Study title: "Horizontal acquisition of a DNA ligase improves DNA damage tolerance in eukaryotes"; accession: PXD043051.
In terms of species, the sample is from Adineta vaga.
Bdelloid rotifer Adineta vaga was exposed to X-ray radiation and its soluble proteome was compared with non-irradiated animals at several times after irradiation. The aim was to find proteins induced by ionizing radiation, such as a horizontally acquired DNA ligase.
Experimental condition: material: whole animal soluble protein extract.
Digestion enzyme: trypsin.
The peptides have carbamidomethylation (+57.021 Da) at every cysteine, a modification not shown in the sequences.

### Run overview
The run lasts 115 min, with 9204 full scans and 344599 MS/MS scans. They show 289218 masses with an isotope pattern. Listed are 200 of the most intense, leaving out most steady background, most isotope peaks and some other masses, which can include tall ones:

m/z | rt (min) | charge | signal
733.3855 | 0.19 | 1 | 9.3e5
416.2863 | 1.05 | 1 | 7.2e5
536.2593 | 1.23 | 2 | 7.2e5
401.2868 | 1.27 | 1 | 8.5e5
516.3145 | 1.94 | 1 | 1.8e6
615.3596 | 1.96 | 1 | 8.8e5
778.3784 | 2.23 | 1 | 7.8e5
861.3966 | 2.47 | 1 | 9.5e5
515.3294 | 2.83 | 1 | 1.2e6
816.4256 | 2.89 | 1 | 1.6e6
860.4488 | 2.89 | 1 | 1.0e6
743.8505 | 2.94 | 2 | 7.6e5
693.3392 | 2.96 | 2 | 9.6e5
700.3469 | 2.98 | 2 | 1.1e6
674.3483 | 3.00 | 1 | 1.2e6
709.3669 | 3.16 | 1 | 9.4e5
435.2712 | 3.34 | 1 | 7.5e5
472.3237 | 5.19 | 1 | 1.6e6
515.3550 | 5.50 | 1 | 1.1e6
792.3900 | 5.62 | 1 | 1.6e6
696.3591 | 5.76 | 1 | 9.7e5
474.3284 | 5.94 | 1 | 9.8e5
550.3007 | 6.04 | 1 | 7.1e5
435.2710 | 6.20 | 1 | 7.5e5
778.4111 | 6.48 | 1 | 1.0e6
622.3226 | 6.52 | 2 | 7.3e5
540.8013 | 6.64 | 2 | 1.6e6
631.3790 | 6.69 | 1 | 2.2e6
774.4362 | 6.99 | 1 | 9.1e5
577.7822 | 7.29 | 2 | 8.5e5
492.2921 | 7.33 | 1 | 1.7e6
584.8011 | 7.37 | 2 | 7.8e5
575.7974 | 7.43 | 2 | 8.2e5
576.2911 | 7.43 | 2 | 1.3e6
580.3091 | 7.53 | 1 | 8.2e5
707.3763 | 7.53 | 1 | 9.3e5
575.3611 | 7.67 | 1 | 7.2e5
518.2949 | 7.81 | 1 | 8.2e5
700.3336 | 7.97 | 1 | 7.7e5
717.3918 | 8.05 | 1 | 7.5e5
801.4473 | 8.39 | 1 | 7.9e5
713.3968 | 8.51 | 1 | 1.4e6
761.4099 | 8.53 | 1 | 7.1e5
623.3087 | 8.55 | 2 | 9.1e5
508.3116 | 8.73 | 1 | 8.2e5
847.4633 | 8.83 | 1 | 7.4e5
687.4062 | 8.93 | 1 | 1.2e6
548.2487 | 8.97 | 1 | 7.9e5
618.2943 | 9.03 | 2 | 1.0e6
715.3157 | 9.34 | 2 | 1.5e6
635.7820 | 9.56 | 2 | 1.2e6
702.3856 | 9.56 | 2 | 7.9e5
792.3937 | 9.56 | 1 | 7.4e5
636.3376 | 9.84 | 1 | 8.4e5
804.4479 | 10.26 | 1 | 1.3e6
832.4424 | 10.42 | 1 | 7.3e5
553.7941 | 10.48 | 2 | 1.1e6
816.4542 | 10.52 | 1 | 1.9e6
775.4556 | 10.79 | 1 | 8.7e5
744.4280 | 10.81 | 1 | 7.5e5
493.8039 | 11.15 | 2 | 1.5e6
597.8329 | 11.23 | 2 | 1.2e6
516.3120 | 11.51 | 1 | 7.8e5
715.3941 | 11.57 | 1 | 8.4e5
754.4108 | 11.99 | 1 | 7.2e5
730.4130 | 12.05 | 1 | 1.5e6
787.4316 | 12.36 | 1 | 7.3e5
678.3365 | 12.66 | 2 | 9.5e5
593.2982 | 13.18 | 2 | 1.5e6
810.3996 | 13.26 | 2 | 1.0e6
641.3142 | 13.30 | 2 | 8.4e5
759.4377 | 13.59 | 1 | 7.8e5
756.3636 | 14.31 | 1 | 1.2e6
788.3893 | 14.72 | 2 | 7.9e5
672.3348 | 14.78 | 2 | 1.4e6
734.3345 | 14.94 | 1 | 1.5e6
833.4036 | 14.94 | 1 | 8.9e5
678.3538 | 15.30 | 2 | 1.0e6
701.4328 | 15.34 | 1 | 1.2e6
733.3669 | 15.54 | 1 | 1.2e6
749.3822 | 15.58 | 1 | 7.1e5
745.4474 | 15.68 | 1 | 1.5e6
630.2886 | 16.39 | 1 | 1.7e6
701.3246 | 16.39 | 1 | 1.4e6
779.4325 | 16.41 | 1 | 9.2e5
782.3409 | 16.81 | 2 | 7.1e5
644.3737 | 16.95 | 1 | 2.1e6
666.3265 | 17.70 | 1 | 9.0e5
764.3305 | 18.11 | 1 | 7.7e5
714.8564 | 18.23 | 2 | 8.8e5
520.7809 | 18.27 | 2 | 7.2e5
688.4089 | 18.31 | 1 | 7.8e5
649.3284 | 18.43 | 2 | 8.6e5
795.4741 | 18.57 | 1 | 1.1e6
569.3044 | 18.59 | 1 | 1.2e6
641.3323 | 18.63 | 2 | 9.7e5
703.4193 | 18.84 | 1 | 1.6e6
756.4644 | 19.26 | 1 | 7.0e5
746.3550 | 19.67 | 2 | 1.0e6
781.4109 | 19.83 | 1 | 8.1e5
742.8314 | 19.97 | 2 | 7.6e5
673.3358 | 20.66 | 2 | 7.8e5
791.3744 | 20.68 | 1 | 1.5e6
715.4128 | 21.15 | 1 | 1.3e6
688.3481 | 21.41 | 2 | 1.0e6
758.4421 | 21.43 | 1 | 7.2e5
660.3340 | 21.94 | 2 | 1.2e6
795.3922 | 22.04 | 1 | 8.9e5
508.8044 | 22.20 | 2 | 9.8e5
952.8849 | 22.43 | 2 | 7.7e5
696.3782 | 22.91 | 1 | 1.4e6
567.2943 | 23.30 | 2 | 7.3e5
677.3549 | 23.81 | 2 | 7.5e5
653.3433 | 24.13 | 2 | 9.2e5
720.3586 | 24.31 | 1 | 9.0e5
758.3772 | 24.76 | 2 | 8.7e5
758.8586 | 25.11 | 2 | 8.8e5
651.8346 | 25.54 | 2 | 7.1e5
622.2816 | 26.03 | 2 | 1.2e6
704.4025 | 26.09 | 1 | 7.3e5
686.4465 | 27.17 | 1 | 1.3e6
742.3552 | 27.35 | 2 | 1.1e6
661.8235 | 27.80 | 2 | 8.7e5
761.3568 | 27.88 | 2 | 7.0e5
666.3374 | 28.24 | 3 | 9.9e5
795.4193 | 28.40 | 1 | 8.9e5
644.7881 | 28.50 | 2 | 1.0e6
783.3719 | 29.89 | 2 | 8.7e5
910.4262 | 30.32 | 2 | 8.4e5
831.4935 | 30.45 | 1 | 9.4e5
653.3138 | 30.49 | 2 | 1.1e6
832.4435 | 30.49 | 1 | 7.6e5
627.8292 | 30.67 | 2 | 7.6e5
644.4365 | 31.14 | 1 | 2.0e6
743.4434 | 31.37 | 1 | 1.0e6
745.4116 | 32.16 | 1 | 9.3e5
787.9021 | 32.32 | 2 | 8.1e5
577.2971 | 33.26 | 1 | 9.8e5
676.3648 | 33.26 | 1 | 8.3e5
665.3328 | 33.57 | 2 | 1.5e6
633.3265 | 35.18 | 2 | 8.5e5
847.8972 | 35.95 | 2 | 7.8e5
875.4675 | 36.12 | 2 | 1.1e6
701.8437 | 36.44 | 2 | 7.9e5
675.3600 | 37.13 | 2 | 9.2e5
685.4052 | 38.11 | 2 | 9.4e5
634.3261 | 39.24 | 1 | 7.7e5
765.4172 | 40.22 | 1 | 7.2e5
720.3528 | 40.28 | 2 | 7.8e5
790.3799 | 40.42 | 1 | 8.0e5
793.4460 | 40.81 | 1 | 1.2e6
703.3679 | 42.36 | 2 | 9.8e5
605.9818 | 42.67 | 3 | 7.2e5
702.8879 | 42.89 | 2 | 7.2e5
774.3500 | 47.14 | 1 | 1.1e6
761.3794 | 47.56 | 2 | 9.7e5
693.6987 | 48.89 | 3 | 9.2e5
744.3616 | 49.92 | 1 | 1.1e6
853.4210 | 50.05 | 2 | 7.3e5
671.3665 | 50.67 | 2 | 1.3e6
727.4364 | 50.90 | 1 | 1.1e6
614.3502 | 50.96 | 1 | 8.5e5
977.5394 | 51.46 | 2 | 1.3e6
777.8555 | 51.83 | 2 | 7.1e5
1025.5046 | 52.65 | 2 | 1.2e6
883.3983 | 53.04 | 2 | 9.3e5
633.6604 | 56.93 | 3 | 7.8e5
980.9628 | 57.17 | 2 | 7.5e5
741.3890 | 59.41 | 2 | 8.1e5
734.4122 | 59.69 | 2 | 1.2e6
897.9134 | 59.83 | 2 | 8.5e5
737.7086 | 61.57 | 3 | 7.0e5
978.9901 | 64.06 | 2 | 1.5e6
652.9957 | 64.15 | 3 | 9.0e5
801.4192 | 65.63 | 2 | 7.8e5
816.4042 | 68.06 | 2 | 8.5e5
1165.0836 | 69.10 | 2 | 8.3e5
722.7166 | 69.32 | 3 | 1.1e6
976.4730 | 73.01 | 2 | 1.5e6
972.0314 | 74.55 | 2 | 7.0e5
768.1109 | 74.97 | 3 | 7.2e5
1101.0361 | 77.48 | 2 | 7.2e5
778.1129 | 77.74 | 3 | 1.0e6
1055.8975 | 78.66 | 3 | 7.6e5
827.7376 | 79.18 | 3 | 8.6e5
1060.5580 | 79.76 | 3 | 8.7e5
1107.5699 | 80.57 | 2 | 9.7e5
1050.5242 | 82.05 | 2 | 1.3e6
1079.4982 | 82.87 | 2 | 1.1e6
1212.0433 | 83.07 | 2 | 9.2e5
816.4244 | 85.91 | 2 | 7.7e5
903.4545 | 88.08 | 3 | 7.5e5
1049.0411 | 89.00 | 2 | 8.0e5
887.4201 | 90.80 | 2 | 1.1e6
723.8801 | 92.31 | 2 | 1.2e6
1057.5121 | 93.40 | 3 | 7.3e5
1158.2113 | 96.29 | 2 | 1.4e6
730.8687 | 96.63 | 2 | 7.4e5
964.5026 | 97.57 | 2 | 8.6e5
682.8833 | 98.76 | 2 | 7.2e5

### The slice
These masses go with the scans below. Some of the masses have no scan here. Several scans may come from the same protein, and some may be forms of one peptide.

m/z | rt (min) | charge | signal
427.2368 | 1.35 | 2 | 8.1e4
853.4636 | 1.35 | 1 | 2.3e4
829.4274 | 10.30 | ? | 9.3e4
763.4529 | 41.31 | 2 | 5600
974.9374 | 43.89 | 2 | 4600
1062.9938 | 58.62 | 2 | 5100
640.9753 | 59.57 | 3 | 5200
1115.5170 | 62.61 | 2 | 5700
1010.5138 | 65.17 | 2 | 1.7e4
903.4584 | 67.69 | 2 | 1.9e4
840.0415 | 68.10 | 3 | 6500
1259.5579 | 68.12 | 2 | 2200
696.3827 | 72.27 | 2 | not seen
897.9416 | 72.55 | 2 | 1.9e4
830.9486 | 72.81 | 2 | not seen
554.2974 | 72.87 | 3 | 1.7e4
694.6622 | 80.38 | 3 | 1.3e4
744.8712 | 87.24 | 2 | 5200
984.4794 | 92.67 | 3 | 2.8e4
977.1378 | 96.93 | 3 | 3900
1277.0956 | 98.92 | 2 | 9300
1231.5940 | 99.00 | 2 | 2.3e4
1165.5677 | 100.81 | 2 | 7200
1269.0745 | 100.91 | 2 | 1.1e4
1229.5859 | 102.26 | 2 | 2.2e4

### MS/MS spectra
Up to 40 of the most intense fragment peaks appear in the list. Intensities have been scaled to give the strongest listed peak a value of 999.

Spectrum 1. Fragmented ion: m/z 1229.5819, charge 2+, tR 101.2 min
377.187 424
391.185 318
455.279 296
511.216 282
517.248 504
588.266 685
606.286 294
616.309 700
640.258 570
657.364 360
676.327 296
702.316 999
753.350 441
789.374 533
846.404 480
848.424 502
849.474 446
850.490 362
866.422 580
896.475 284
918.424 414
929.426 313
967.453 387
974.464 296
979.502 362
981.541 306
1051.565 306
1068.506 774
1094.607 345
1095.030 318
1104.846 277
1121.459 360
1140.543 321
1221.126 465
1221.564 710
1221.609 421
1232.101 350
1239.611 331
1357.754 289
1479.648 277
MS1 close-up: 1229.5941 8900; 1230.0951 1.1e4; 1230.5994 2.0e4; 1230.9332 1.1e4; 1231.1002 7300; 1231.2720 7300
Explained peaks:
ion	m/z
y3 +DEK	391.185
y7	789.374
y8 +E	918.424
y13	1479.648
b5	606.286
b6 +F	753.350
b7 +L	866.422
b8 +L	979.502
b5-H2O	588.266
b7-H2O	848.424
Possible sequences:
  IDFTEFLLAMDLMENGNLDEK 90%
Source protein: EF-hand domain-containing protein (EDS130_LOCUS20738, A0A815IZG7, Adineta ricciae)

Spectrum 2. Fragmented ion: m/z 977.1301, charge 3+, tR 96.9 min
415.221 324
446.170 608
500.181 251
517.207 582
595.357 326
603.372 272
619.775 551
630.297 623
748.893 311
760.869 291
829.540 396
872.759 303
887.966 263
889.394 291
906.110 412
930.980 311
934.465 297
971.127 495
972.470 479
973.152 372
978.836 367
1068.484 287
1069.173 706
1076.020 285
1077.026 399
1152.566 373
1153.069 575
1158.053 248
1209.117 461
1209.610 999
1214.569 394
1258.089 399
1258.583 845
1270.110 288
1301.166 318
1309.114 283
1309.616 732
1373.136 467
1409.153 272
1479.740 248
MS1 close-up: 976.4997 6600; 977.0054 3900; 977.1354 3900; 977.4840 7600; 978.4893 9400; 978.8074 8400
Explained peaks: none made
Possible sequences: no confident match

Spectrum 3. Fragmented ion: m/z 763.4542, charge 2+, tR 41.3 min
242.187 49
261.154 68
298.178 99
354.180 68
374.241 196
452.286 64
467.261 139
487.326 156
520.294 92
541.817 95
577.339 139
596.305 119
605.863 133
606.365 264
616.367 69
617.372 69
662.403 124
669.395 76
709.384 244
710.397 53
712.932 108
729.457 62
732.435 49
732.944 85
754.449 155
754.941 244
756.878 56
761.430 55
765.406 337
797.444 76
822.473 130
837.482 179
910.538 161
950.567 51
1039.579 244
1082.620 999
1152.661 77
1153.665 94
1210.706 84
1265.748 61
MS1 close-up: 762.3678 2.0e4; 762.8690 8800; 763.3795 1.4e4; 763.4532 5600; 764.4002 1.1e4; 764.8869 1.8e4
Explained peaks:
ion	m/z
y2 +NK	261.154
y3 +L	374.241
y4 +I	487.326
y5 +E	616.367
y6 +L	729.457
y9 +PQQ	1082.620
y9++	541.817
y10 +K	1210.706
y10++	605.863
y11++ +I	662.403
y12++ +T	712.932
b6	669.395
b7 +Q	797.444
b8 +L	910.538
b9 +E	1039.579
b9++	520.294
b10 +I	1152.661
b11 +L	1265.748
b3-H2O	298.178
prec-H2O++	754.449
prec-NH3++	754.941
internal-IK	242.187
internal-PQQ	354.180
internal-PQQL	467.261
internal-PQQLE	596.305
internal-PQQLEI	709.384
b10 isotope	1153.665
Possible sequences:
  TTIKPQQLEILNK 99%
Source protein: Uncharacterized protein (EDS130_LOCUS17142, A0A814XQF7, Adineta ricciae)

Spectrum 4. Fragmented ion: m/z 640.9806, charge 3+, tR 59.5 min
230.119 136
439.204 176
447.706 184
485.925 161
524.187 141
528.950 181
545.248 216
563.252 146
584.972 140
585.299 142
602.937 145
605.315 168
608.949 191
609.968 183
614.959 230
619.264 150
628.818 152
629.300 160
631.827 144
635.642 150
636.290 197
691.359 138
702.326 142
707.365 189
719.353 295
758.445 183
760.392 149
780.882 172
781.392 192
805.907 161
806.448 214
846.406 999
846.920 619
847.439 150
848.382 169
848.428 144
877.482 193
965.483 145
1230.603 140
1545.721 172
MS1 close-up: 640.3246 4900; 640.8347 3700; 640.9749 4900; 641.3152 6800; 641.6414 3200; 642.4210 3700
Explained peaks:
ion	m/z
y5	605.315
y6 +N	719.353
y13++	780.882
y14++ +M	846.406
b9++	545.248
y6-NH3	702.326
Possible sequences:
  TQMNELKDEINELTDK 90%
Source protein: non-specific serine/threonine protein kinase (OKA104_LOCUS2122, A0A818HPS4, Adineta steineri)

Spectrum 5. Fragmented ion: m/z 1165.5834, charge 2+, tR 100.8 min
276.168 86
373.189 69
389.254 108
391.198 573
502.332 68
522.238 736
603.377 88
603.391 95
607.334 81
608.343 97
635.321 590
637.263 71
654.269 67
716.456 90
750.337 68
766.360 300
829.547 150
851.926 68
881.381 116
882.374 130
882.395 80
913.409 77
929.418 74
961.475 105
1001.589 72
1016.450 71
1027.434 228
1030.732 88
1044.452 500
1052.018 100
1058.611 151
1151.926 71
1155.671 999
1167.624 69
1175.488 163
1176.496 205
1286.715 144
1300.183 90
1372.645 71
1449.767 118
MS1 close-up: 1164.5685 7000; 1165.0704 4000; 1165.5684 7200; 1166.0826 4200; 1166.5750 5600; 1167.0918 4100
Explained peaks:
ion	m/z
y2 +TR	276.168
y3 +L	389.254
y4 +L	502.332
y5 +T	603.377
y6 +I	716.456
y7 +L	829.547
y9 +GD	1001.589
y10 +G	1058.611
y11 +P	1155.671
y12 +M	1286.715
y13 +Y	1449.767
y18++	1052.018
b3 +NLY	391.198
b4 +M	522.238
b5 +I	635.321
b6 +M	766.360
b7 +D	881.381
b8 +Y	1044.452
b9 +M	1175.488
y17-H2O++	961.475
b3-H2O	373.189
b8-NH3	1027.434
a8	1016.450
b9 isotope	1176.496
Possible sequences:
  NLYMIMDYMPGGDLITLLTR 99%
Source protein: non-specific serine/threonine protein kinase (OKA104_LOCUS2122, A0A818HPS4, Adineta steineri)

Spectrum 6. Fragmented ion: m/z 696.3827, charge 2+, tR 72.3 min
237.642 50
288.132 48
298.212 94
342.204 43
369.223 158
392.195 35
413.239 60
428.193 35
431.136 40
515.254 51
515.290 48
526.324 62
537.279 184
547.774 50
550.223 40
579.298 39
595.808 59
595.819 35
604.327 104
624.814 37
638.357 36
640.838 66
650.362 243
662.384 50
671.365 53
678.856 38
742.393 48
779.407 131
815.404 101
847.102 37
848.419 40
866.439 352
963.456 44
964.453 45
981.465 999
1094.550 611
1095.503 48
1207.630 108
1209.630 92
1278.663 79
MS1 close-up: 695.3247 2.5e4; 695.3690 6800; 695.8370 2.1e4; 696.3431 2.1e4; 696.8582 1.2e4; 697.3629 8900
Explained peaks:
ion	m/z
y4	537.279
y5 +I	650.362
y6 +E	779.407
y7 +S	866.439
y8 +D	981.465
y9 +L	1094.550
y9++	547.774
y10 +L	1207.630
y10++	604.327
y11 +A	1278.663
b3 +LAL	298.212
b5 +LD	526.324
b7 +SE	742.393
y7-H2O	848.419
y8-H2O	963.456
y10-NH3++	595.808
internal-LLD	342.204
internal-ALLD	413.239
y8-H2O isotope	964.453
Possible sequences:
  LALLDSEINTFR 99%
Source protein: non-specific serine/threonine protein kinase (OKA104_LOCUS2122, A0A818HPS4, Adineta steineri)

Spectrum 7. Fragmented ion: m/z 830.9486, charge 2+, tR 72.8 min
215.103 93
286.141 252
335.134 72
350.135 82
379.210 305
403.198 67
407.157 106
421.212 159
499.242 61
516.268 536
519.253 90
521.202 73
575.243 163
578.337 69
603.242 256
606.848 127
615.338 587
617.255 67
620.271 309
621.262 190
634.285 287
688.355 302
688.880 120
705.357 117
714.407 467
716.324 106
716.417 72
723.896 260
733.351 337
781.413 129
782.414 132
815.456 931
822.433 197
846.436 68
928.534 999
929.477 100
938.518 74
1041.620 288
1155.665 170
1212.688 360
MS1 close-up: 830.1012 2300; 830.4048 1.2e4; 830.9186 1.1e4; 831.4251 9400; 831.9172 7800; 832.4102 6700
Explained peaks:
ion	m/z
y3 +GFR	379.210
y4 +H	516.268
y5 +V	615.338
y6 +V	714.407
y7 +T	815.456
y8 +L	928.534
y9 +I	1041.620
y10 +N	1155.665
y10++	578.337
y11 +G	1212.688
y11++	606.848
y13++ +AY	723.896
y14++ +D	781.413
b2 +VD	215.103
b3 +A	286.141
b6 +YGN	620.271
b7 +I	733.351
b8 +L	846.436
y4-NH3	499.242
b6-NH3	603.242
b7-NH3	716.324
b9-H2O	929.477
a7	705.357
prec-NH3++	822.433
internal-YGN	335.134
internal-DAY	350.135
internal-DAYG	407.157
Possible sequences:
  VDAYGNILTVVHGFR 99%
Source protein: Cytosolic purine 5'-nucleotidase (EDS130_LOCUS9997, A0A813ZYV6, Adineta ricciae)

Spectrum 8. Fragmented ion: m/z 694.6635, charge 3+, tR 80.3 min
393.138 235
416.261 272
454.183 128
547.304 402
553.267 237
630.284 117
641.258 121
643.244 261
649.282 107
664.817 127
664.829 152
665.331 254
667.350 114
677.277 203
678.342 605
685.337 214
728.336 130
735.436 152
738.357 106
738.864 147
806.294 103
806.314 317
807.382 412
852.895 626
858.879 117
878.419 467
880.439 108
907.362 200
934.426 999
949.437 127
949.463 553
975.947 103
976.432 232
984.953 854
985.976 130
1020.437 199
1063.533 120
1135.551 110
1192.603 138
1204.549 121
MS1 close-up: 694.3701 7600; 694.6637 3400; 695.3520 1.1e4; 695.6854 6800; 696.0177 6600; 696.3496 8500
Explained peaks:
ion	m/z
y3 +LQR	416.261
y4 +M	547.304
y5 +M	678.342
y6 +E	807.382
y7 +A	878.419
y8 +A	949.463
y14++	852.895
y15++ +Y	934.426
y16++ +T	984.953
b10	1204.549
y16-H2O++	975.947
y16-NH3++	976.432
Possible sequences:
  ITYQDFHEVAAEMMLQR 99%
Source protein: EF-hand domain-containing protein (BJG266_LOCUS24770, A0A815X3S6, Adineta steineri)

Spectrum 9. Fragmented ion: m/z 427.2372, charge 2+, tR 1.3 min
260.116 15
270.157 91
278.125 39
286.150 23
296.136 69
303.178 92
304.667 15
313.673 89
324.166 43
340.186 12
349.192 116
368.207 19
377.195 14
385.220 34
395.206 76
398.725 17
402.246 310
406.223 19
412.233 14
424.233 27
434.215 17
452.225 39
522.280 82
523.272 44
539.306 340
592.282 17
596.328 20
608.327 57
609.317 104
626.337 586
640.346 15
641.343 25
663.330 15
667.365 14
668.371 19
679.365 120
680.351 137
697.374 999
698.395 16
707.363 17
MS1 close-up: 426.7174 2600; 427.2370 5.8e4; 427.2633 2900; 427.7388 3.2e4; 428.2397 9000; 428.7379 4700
Explained peaks:
ion	m/z
y2 +QR	303.178
y3 +V	402.246
y4 +H	539.306
y4++	270.157
y5 +S	626.337
y5++	313.673
y6 +A	697.374
y6++	349.192
y7++ +V	398.725
b5	452.225
y2-NH3	286.150
y3-NH3	385.220
y4-NH3	522.280
y5-H2O	608.327
y5-NH3	609.317
y5-H2O++	304.667
y6-NH3	680.351
b5-H2O	434.215
a5	424.233
internal-ASH-H2O	278.125
internal-ASH	296.136
internal-SHV	324.166
internal-VASH	395.206
Possible sequences:
  GVASHVQR 99%
Source protein: Rhamnogalacturonase A/B/Epimerase-like pectate lyase domain-containing protein (EDS130_LOCUS9133, A0A814W160, Adineta ricciae)

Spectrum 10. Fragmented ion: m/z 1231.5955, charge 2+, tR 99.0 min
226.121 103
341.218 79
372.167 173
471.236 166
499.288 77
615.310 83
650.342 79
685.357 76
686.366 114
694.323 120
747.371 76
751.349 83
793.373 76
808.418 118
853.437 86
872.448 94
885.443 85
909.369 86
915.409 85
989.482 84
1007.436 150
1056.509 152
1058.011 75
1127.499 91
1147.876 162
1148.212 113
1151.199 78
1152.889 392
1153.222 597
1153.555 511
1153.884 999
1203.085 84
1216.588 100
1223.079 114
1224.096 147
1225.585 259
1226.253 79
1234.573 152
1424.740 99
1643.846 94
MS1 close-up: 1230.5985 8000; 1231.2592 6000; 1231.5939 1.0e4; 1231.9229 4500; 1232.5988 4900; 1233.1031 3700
Explained peaks:
ion	m/z
y8	1007.436
b3 +WNA	372.167
b4 +V	471.236
b6 +TL	685.357
b7-H2O	853.437
b10-H2O	1225.585
prec-NH3++	1223.079
Possible sequences:
  WNAVTLWAWDIVVDNCAICR 60%
  MSQTRQMSGVTTSTSHYTSSRK selected as M+1 10%
The evidence is split between these peptides.
Source protein: RING-type domain-containing protein (EDS130_LOCUS6344, A0A816H9W2, Adineta ricciae), if the peptide is right

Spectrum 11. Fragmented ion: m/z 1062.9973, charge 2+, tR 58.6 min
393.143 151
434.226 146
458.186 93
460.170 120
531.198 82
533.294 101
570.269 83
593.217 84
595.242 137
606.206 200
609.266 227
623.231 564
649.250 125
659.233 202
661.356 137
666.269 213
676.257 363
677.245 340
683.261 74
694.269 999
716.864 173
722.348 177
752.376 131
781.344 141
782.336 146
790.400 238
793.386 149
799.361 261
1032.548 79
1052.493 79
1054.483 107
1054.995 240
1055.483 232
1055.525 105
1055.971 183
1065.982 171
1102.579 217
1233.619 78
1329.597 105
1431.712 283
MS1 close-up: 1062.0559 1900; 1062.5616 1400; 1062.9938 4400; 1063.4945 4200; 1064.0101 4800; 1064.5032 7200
Explained peaks:
ion	m/z
y4	434.226
y5 +V	533.294
y6 +Q	661.356
y7 +E	790.400
y10 +AQI	1102.579
y11 +M	1233.619
y13 +PT	1431.712
b4	460.170
b5 +Y	623.231
b6 +A	694.269
b5-NH3	606.206
b6-H2O	676.257
b6-NH3	677.245
a5	595.242
prec-NH3++	1054.483
internal-DNY	393.143
Possible sequences:
  TEDNYAPTMAQIEQVSAEK 99%
Source protein: a variant or close relative of Uncharacterized protein (QVE165_LOCUS7936, A0A813XYE2, Adineta steineri)

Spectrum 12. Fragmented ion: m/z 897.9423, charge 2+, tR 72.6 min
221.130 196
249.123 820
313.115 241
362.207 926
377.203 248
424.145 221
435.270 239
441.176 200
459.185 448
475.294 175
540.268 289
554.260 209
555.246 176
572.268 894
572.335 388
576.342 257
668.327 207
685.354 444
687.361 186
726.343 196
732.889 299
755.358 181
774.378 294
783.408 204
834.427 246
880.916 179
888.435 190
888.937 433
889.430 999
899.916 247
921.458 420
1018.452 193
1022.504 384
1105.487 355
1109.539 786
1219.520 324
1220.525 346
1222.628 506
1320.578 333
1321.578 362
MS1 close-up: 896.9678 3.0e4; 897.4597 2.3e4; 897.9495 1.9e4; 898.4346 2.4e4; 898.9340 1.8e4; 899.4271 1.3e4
Explained peaks:
ion	m/z
y3 +TEK	377.203
y4 +Y	540.268
y5 +W	726.343
y7 +EY	1018.452
y8 +S	1105.487
y9 +N	1219.520
y10 +T	1320.578
b2 +TF	249.123
b3 +L	362.207
b4 +L	475.294
b5 +T	576.342
b8-H2O	888.435
a2	221.130
prec-H2O++	888.937
prec-NH3++	889.430
y9 isotope	1220.525
y10 isotope	1321.578
Possible sequences:
  TFLLTNSEYWYTEK 90%
Source protein: Cytosolic purine 5'-nucleotidase (EDS130_LOCUS9997, A0A813ZYV6, Adineta ricciae)
Likely co-fragmented peptide: DNTQLLSTSFDHFIR [z=2] - y3 435.270, b4 459.185, b5 572.268, b6 685.354, y5 687.361, y6 834.427, y7 921.458, y8 1022.504, y9 1109.539, y10 1222.628

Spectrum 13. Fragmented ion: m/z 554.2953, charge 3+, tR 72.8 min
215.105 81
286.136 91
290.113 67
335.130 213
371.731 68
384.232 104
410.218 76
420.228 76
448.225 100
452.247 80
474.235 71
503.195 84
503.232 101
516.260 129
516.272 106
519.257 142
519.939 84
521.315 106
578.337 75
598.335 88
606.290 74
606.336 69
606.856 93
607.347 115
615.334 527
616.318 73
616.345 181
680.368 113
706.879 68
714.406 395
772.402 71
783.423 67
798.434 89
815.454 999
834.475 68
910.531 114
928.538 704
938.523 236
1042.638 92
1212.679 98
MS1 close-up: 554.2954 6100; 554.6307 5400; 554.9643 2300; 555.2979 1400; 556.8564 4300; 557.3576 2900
The same neutral mass as scan 7, at another charge and at about the same time. The peaks in common include that scan's y4, y5, y6, y7, y8, y10++, y11 and y11++.
Explained peaks:
ion	m/z
y4	516.272
y5 +V	615.334
y6 +V	714.406
y7 +T	815.454
y8 +L	928.538
y9++ +I	521.315
y10++ +N	578.337
y11 +G	1212.679
y11++	606.856
b2 +VD	215.105
b3 +A	286.136
y7-NH3	798.434
y8-H2O	910.531
y11-NH3++	598.335
y14-H2O++	772.402
Possible sequences:
  VDAYGNILTVVHGFR 99%
Source protein: Cytosolic purine 5'-nucleotidase (EDS130_LOCUS9997, A0A813ZYV6, Adineta ricciae)

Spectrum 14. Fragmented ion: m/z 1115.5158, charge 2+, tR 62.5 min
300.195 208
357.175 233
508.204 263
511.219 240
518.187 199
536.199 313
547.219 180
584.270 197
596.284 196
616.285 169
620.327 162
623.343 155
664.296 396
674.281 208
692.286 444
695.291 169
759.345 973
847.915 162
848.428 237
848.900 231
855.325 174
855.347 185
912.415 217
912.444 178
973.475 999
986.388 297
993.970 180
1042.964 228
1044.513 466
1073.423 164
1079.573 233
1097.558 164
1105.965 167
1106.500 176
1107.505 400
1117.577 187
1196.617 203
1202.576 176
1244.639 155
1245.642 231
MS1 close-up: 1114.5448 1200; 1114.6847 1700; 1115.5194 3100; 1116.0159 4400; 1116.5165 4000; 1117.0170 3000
Explained peaks:
ion	m/z
y6	759.345
y8 +TI	973.475
y9 +A	1044.513
y11 +SL	1244.639
y15++	847.915
y16++ +E	912.444
y17++ +Y	993.970
b5	536.199
b7 +GV	692.286
b8 +Y	855.347
b9 +M	986.388
b10 +S	1073.423
b5-H2O	518.187
b7-H2O	674.281
a5	508.204
a7	664.296
prec-H2O++	1106.500
y11 isotope	1245.642
Possible sequences:
  GGEYEGVYMSLATIHESQMK 99%
Source protein: Uncharacterized protein (QVE165_LOCUS7936, A0A813XYE2, Adineta steineri)

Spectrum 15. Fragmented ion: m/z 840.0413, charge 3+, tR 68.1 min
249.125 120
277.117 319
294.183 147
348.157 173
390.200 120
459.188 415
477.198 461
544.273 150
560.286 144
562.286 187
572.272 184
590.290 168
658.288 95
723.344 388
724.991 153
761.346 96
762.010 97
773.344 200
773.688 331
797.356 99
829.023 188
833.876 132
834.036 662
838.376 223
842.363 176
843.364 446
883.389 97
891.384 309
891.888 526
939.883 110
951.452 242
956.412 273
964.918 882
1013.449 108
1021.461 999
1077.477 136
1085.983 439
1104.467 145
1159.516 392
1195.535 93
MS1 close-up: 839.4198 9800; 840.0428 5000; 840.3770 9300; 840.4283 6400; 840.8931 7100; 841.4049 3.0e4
Explained peaks:
ion	m/z
y2 +FK	294.183
y4 +HE	560.286
y5 +Y	723.344
y6 +D	838.376
y7 +L	951.452
y13++	833.876
y14++ +D	891.384
y15++ +F	964.918
y16++ +L	1021.461
y17++ +E	1085.983
y18++ +F	1159.516
y18+++	773.344
b3 +EAF	348.157
b4 +E	477.198
b5 +L	590.290
y15-NH3++	956.412
y17-NH3++	1077.477
b4-H2O	459.188
b5-H2O	572.272
b18-NH3++	1104.467
a5	562.286
prec-H2O+++	834.036
internal-FE-CO	249.125
internal-FE	277.117
internal-FEL	390.200
y14++ isotope	891.888
Possible sequences:
  EAFELFDNDKDNELDYHEFK 99%
Source protein: EF-hand domain-containing protein (BJG266_LOCUS24770, A0A815X3S6, Adineta steineri)

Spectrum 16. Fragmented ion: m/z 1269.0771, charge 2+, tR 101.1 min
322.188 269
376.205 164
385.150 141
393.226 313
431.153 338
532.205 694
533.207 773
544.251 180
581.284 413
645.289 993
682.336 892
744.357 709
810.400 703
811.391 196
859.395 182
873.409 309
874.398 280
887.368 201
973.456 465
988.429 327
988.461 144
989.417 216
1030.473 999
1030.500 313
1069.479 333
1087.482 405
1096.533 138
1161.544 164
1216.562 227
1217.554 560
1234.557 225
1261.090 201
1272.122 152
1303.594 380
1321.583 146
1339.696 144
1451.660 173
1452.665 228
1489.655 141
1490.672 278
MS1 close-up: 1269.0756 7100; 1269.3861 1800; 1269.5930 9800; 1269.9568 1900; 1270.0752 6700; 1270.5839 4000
Explained peaks:
ion	m/z
y2 +FR	322.188
y3 +A	393.226
y5 +GM	581.284
y6 +T	682.336
y7 +Q	810.400
y8 +Y	973.456
y9 +G	1030.473
y10 +W	1216.562
y11 +S	1303.594
b4	532.205
b5 +I	645.289
b6 +V	744.357
b7 +E	873.409
b8 +D	988.429
b9 +V	1087.482
b10 +F	1234.557
b11 +S	1321.583
y3-NH3	376.205
b3-H2O	385.150
b9-H2O	1069.479
b12-H2O	1489.655
Possible sequences:
  TDWEIVEDVFSWGYQTGMAFR 99%
Source protein: Rhamnogalacturonase A/B/Epimerase-like pectate lyase domain-containing protein (EDS130_LOCUS9133, A0A814W160, Adineta ricciae)

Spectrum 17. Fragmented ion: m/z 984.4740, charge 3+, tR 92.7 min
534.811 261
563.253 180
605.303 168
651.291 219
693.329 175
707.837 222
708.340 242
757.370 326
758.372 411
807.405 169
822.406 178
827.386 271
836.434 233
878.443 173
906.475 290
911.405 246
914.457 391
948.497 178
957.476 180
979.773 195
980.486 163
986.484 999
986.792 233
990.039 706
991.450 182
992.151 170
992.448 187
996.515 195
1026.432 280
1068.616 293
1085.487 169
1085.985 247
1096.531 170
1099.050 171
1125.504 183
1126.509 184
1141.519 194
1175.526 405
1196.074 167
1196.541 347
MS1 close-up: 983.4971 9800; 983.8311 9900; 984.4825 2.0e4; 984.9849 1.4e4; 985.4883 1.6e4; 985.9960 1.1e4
Explained peaks:
ion	m/z
y7	911.405
y8 +D	1026.432
y9 +V	1125.504
y9++	563.253
y10 +A	1196.541
b6	827.386
b9 +YGQ	1175.526
b11++ +PL	693.329
b15++	878.443
y5-H2O	605.303
y9 isotope	1126.509
Possible sequences:
  HWFENIYGQPLSIGIAVDQCYDIGR 90%
Source protein: Rhamnogalacturonase A/B/Epimerase-like pectate lyase domain-containing protein (EDS130_LOCUS9133, A0A814W160, Adineta ricciae)

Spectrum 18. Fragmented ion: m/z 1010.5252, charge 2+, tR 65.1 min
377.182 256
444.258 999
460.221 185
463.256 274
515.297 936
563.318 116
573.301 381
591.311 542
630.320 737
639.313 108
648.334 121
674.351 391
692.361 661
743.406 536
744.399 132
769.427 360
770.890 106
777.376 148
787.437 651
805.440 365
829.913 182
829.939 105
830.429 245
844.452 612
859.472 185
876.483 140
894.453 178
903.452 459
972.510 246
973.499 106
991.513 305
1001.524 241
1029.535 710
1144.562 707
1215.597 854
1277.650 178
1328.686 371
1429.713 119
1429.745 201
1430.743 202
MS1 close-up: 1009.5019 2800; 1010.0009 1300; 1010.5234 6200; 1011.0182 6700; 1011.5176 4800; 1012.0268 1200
Explained peaks:
ion	m/z
y4	444.258
y5 +A	515.297
y6 +D	630.320
y7 +L	743.406
y8 +T	844.452
y14	1429.745
y16++ +TQ	829.939
b4	463.256
b5 +Q	591.311
b6 +T	692.361
b7 +L	805.440
b8 +A	876.483
b9 +D	991.513
y15-NH3++	770.890
b5-H2O	573.301
b6-H2O	674.351
b7-H2O	787.437
b9-H2O	973.499
b14-H2O++	744.399
a5	563.318
prec-H2O++	1001.524
internal-FTQ	377.182
y14 isotope	1430.743
Possible sequences:
  TIFTQTLADGKTLDAPTAR 90%
Source protein: Uncharacterized protein (QVE165_LOCUS7936, A0A813XYE2, Adineta steineri)

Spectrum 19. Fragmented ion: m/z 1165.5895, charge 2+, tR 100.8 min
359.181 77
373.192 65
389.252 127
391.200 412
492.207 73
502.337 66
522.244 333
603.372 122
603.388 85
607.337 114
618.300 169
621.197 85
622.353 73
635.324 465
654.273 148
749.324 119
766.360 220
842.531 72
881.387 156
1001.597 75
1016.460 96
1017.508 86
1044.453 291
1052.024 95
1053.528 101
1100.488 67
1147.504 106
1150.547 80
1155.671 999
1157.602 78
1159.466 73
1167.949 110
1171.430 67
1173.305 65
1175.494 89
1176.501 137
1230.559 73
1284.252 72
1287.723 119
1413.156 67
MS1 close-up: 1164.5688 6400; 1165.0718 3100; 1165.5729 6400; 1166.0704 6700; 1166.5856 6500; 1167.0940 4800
The same precursor as scan 5 and at about the same time. Recurring here: scan 5's b8, b9, y3, y4, y5, y9, y11 and y18++.
Explained peaks:
ion	m/z
y3 +LTR	389.252
y4 +L	502.337
y5 +T	603.388
y9	1001.597
y11 +PG	1155.671
y18++	1052.024
b3 +NLY	391.200
b4 +M	522.244
b5 +I	635.324
b6 +M	766.360
b7 +D	881.387
b8 +Y	1044.453
b9 +M	1175.494
b3-H2O	373.192
b5-NH3	618.300
a8	1016.460
a9	1147.504
Possible sequences:
  NLYMIMDYMPGGDLITLLTR 99%
Source protein: non-specific serine/threonine protein kinase (OKA104_LOCUS2122, A0A818HPS4, Adineta steineri)

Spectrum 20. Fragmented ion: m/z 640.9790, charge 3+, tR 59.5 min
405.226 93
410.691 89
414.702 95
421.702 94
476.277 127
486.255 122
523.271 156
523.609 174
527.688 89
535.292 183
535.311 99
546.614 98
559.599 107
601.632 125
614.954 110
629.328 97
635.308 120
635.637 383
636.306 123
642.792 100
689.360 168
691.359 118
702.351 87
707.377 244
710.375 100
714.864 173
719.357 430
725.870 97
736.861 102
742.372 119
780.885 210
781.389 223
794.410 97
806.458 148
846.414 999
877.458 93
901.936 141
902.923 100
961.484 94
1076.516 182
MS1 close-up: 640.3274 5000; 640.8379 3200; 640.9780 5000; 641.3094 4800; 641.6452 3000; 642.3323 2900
The same precursor as scan 4 and at about the same time. The peaks in common include scan 4's y6, y13++ and y14++.
Explained peaks:
ion	m/z
y4	476.277
y6 +NE	719.357
y8 +EI	961.484
y9 +D	1076.516
y13++	780.885
y14++ +M	846.414
y12-H2O++	714.864
y15-NH3++	901.936
b7-NH3++	414.702
prec-NH3+++	635.308
internal-ELKD	486.255
y13++ isotope	781.389
Possible sequences:
  TQMNELKDEINELTDK 90%
Source protein: non-specific serine/threonine protein kinase (OKA104_LOCUS2122, A0A818HPS4, Adineta steineri)

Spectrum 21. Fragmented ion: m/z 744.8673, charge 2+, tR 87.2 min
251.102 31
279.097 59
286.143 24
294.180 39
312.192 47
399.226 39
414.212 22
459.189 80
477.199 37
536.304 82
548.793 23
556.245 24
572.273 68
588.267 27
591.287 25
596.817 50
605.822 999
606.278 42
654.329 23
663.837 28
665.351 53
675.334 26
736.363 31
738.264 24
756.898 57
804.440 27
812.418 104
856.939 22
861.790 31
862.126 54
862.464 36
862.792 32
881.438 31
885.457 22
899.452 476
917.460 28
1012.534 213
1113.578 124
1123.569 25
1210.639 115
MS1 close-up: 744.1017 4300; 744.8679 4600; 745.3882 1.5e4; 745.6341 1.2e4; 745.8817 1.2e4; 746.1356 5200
Explained peaks:
ion	m/z
y2 +FK	294.180
y4 +EL	536.304
y5 +E	665.351
y6 +F	812.418
y7 +S	899.452
y8 +I	1012.534
y9 +T	1113.578
y10 +P	1210.639
y10++	605.822
b2 +YD	279.097
b4 +PT	477.199
y7-H2O	881.438
y10-H2O++	596.817
y11-H2O++	654.329
b4-H2O	459.189
b5-H2O	572.273
a2	251.102
prec-NH3++	736.363
internal-PTI	312.192
internal-PTIS	399.226
internal-PTISFE	675.334
Possible sequences:
  YDPTISFEELFK 99%
Source protein: Uncharacterized protein (QVE165_LOCUS7936, A0A813XYE2, Adineta steineri)

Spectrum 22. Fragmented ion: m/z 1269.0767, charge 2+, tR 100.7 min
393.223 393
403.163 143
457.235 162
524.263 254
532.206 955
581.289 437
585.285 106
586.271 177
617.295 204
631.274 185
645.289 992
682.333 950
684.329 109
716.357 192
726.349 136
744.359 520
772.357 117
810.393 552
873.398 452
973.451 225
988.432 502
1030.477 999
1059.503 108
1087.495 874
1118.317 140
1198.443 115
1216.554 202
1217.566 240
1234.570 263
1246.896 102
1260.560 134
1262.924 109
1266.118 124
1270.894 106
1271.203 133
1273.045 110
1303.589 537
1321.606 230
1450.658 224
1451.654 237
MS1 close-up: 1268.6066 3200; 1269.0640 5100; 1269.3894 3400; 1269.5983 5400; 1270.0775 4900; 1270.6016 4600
The same precursor as scan 16 and at about the same time. Shared peaks include scan 16's y3, y5, y6, y7, y8, y9, y10 and y11.
Explained peaks:
ion	m/z
y3 +AFR	393.223
y4 +M	524.263
y5 +G	581.289
y6 +T	682.333
y7 +Q	810.393
y8 +Y	973.451
y9 +G	1030.477
y10 +W	1216.554
y11 +S	1303.589
y12 +F	1450.658
b3 +TDW	403.163
b4 +E	532.206
b5 +I	645.289
b6 +V	744.359
b7 +E	873.398
b8 +D	988.432
b9 +V	1087.495
b10 +F	1234.570
b11 +S	1321.606
y18-NH3++	1059.503
b6-H2O	726.349
a5	617.295
a6	716.357
prec-NH3++	1260.560
y10 isotope	1217.566
y12 isotope	1451.654
Possible sequences:
  TDWEIVEDVFSWGYQTGMAFR 99%
Source protein: Rhamnogalacturonase A/B/Epimerase-like pectate lyase domain-containing protein (EDS130_LOCUS9133, A0A814W160, Adineta ricciae)

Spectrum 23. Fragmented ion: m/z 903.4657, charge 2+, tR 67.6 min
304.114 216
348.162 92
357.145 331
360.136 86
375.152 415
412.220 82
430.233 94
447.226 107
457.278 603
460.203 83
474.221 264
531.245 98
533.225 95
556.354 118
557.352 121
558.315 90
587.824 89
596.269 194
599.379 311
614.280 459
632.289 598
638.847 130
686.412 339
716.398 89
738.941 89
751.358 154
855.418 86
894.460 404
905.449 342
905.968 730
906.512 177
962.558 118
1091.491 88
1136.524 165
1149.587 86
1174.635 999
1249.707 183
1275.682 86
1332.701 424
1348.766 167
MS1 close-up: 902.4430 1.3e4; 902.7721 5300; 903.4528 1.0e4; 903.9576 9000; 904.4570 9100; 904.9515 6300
Explained peaks:
ion	m/z
y5	599.379
y6 +S	686.412
y8 +YI	962.558
y10 +PD	1174.635
y10++	587.824
y11 +T	1275.682
y12 +G	1332.701
y13++ +V	716.398
b3 +SDT	304.114
b4 +A	375.152
b5 +V	474.221
b6 +G	531.245
b7 +T	632.289
b4-H2O	357.145
b7-H2O	614.280
prec-H2O++	894.460
Possible sequences:
  SDTAVGTPDYISPEILK 99%
Source protein: non-specific serine/threonine protein kinase (OKA104_LOCUS2122, A0A818HPS4, Adineta steineri)

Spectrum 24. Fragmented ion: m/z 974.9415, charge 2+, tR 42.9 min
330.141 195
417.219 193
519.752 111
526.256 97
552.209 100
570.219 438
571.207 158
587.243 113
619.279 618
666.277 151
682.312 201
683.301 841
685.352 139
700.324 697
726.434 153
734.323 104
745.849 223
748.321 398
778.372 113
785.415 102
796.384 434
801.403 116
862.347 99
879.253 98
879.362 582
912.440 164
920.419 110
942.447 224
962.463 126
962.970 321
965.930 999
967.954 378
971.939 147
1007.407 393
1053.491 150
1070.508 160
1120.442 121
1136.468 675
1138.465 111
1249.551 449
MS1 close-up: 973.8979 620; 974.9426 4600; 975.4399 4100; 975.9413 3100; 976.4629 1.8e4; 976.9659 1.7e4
Explained peaks:
ion	m/z
y3 +NQR	417.219
y5 +SD	619.279
y6 +E	748.321
y7 +M	879.362
y8 +Q	1007.407
y9 +E	1136.468
y10 +I	1249.551
y12++ +QI	745.849
b3 +QSN	330.141
b5 +EQ	587.243
b6 +I	700.324
b8 +IE	942.447
b9 +Q	1070.508
y7-NH3	862.347
b5-NH3	570.219
b6-H2O	682.312
b6-NH3	683.301
b7-NH3	796.384
b9-NH3	1053.491
prec-H2O++	965.930
Possible sequences:
  QSNEQIIEQMESDNQR 99%
Source protein: non-specific serine/threonine protein kinase (OKA104_LOCUS2122, A0A818HPS4, Adineta steineri)

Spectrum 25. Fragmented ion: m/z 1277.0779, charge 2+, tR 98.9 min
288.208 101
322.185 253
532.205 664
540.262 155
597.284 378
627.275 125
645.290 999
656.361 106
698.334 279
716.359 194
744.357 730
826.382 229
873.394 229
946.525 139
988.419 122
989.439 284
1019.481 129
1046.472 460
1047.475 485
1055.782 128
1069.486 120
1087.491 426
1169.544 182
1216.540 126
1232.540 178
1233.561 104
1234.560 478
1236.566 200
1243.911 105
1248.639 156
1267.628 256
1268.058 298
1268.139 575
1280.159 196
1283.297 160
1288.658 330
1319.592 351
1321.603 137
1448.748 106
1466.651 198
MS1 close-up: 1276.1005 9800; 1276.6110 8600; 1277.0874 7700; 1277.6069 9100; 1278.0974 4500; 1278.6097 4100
Relative to scan 16, this peptide measures about 16.00 Da heavier. The peaks in common include scan 16's b5, b6, b7, b8, b9, b10, b11 and y2. Shifted by that mass: that scan's y5 to 597.284, y6 to 698.334, y8 to 989.439, y9 to 1046.472, y10 to 1232.540.
Explained peaks:
ion	m/z
y2 +FR	322.185
y4 +M[+15.9949]A	540.262
y5 +G	597.284
y6 +T	698.334
y7 +Q	826.382
y8 +Y	989.439
y9 +G	1046.472
y10 +W	1232.540
y11 +S	1319.592
y12 +F	1466.651
b4	532.205
b5 +I	645.290
b6 +V	744.357
b7 +E	873.394
b8 +D	988.419
b9 +V	1087.491
b10 +F	1234.560
b11 +S	1321.603
b5-H2O	627.275
b9-H2O	1069.486
b10-H2O	1216.540
a6	716.359
prec-H2O++	1268.058
y9 isotope	1047.475
Possible sequences:
  TDWEIVEDVFSWGYQTGM[+15.9949]AFR 99%
Source protein: Rhamnogalacturonase A/B/Epimerase-like pectate lyase domain-containing protein (EDS130_LOCUS9133, A0A814W160, Adineta ricciae)

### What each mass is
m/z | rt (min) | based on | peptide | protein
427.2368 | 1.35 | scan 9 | GVASHVQR | Rhamnogalacturonase A/B/Epimerase-like pectate lyase domain-containing protein (A0A814W160)
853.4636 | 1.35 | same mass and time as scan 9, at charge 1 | GVASHVQR | Rhamnogalacturonase A/B/Epimerase-like pectate lyase domain-containing protein (A0A814W160)
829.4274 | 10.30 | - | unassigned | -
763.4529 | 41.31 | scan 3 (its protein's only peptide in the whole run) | TTIKPQQLEILNK | Uncharacterized protein (A0A814XQF7) (rests on one peptide)
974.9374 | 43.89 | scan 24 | QSNEQIIEQMESDNQR | non-specific serine/threonine protein kinase (A0A818HPS4)
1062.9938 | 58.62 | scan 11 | TEDNYAPTMAQIEQVSAEK | a variant or close relative of Uncharacterized protein (A0A813XYE2)
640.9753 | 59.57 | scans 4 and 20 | TQMNELKDEINELTDK | non-specific serine/threonine protein kinase (A0A818HPS4)
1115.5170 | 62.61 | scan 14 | GGEYEGVYMSLATIHESQMK | Uncharacterized protein (A0A813XYE2)
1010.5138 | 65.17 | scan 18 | TIFTQTLADGKTLDAPTAR | Uncharacterized protein (A0A813XYE2)
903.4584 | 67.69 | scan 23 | SDTAVGTPDYISPEILK | non-specific serine/threonine protein kinase (A0A818HPS4)
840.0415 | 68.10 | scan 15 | EAFELFDNDKDNELDYHEFK | EF-hand domain-containing protein (A0A815X3S6)
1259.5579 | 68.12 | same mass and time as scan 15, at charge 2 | EAFELFDNDKDNELDYHEFK | EF-hand domain-containing protein (A0A815X3S6)
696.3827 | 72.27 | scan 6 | LALLDSEINTFR | non-specific serine/threonine protein kinase (A0A818HPS4)
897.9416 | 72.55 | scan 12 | TFLLTNSEYWYTEK | Cytosolic purine 5'-nucleotidase (A0A813ZYV6)
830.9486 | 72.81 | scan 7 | VDAYGNILTVVHGFR | Cytosolic purine 5'-nucleotidase (A0A813ZYV6)
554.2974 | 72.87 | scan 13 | VDAYGNILTVVHGFR | Cytosolic purine 5'-nucleotidase (A0A813ZYV6)
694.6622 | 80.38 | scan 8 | ITYQDFHEVAAEMMLQR | EF-hand domain-containing protein (A0A815X3S6)
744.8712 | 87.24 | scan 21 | YDPTISFEELFK | Uncharacterized protein (A0A813XYE2)
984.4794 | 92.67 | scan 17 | HWFENIYGQPLSIGIAVDQCYDIGR | Rhamnogalacturonase A/B/Epimerase-like pectate lyase domain-containing protein (A0A814W160)
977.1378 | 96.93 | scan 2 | unassigned | -
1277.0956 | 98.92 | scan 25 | TDWEIVEDVFSWGYQTGM[+15.9949]AFR | Rhamnogalacturonase A/B/Epimerase-like pectate lyase domain-containing protein (A0A814W160)
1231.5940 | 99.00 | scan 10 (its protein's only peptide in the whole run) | WNAVTLWAWDIVVDNCAICR (uncertain) | RING-type domain-containing protein (A0A816H9W2), if the peptide is right (rests on one peptide)
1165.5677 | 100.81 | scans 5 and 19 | NLYMIMDYMPGGDLITLLTR | non-specific serine/threonine protein kinase (A0A818HPS4)
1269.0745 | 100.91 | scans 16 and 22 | TDWEIVEDVFSWGYQTGMAFR | Rhamnogalacturonase A/B/Epimerase-like pectate lyase domain-containing protein (A0A814W160)
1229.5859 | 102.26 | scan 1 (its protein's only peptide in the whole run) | IDFTEFLLAMDLMENGNLDEK | EF-hand domain-containing protein (A0A815IZG7) (rests on one peptide)

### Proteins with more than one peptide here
- Scans 4, 5, 6, 19, 20, 23 and 24: 5 peptides of non-specific serine/threonine protein kinase (OKA104_LOCUS2122, A0A818HPS4, Adineta steineri). These scans cover residues 151-170, 234-250, 764-779, 855-870 and 938-949 of its 1374 residues.
- Scans 7, 12 and 13: 2 peptides of Cytosolic purine 5'-nucleotidase (EDS130_LOCUS9997, A0A813ZYV6, Adineta ricciae). These scans cover residues 118-132 and 250-263 of its 583 residues.
- Scans 8 and 15: 2 peptides of EF-hand domain-containing protein (BJG266_LOCUS24770, A0A815X3S6, Adineta steineri). These scans cover residues 34-53 and 83-99 of its 168 residues.
- Scans 9, 16, 17, 22 and 25: 3 peptides of Rhamnogalacturonase A/B/Epimerase-like pectate lyase domain-containing protein (EDS130_LOCUS9133, A0A814W160, Adineta ricciae). These scans cover residues 93-100, 198-222 and 254-274 of its 439 residues.
- Scans 11, 14, 18 and 21: 4 peptides of Uncharacterized protein (QVE165_LOCUS7936, A0A813XYE2, Adineta steineri) or of its close relatives.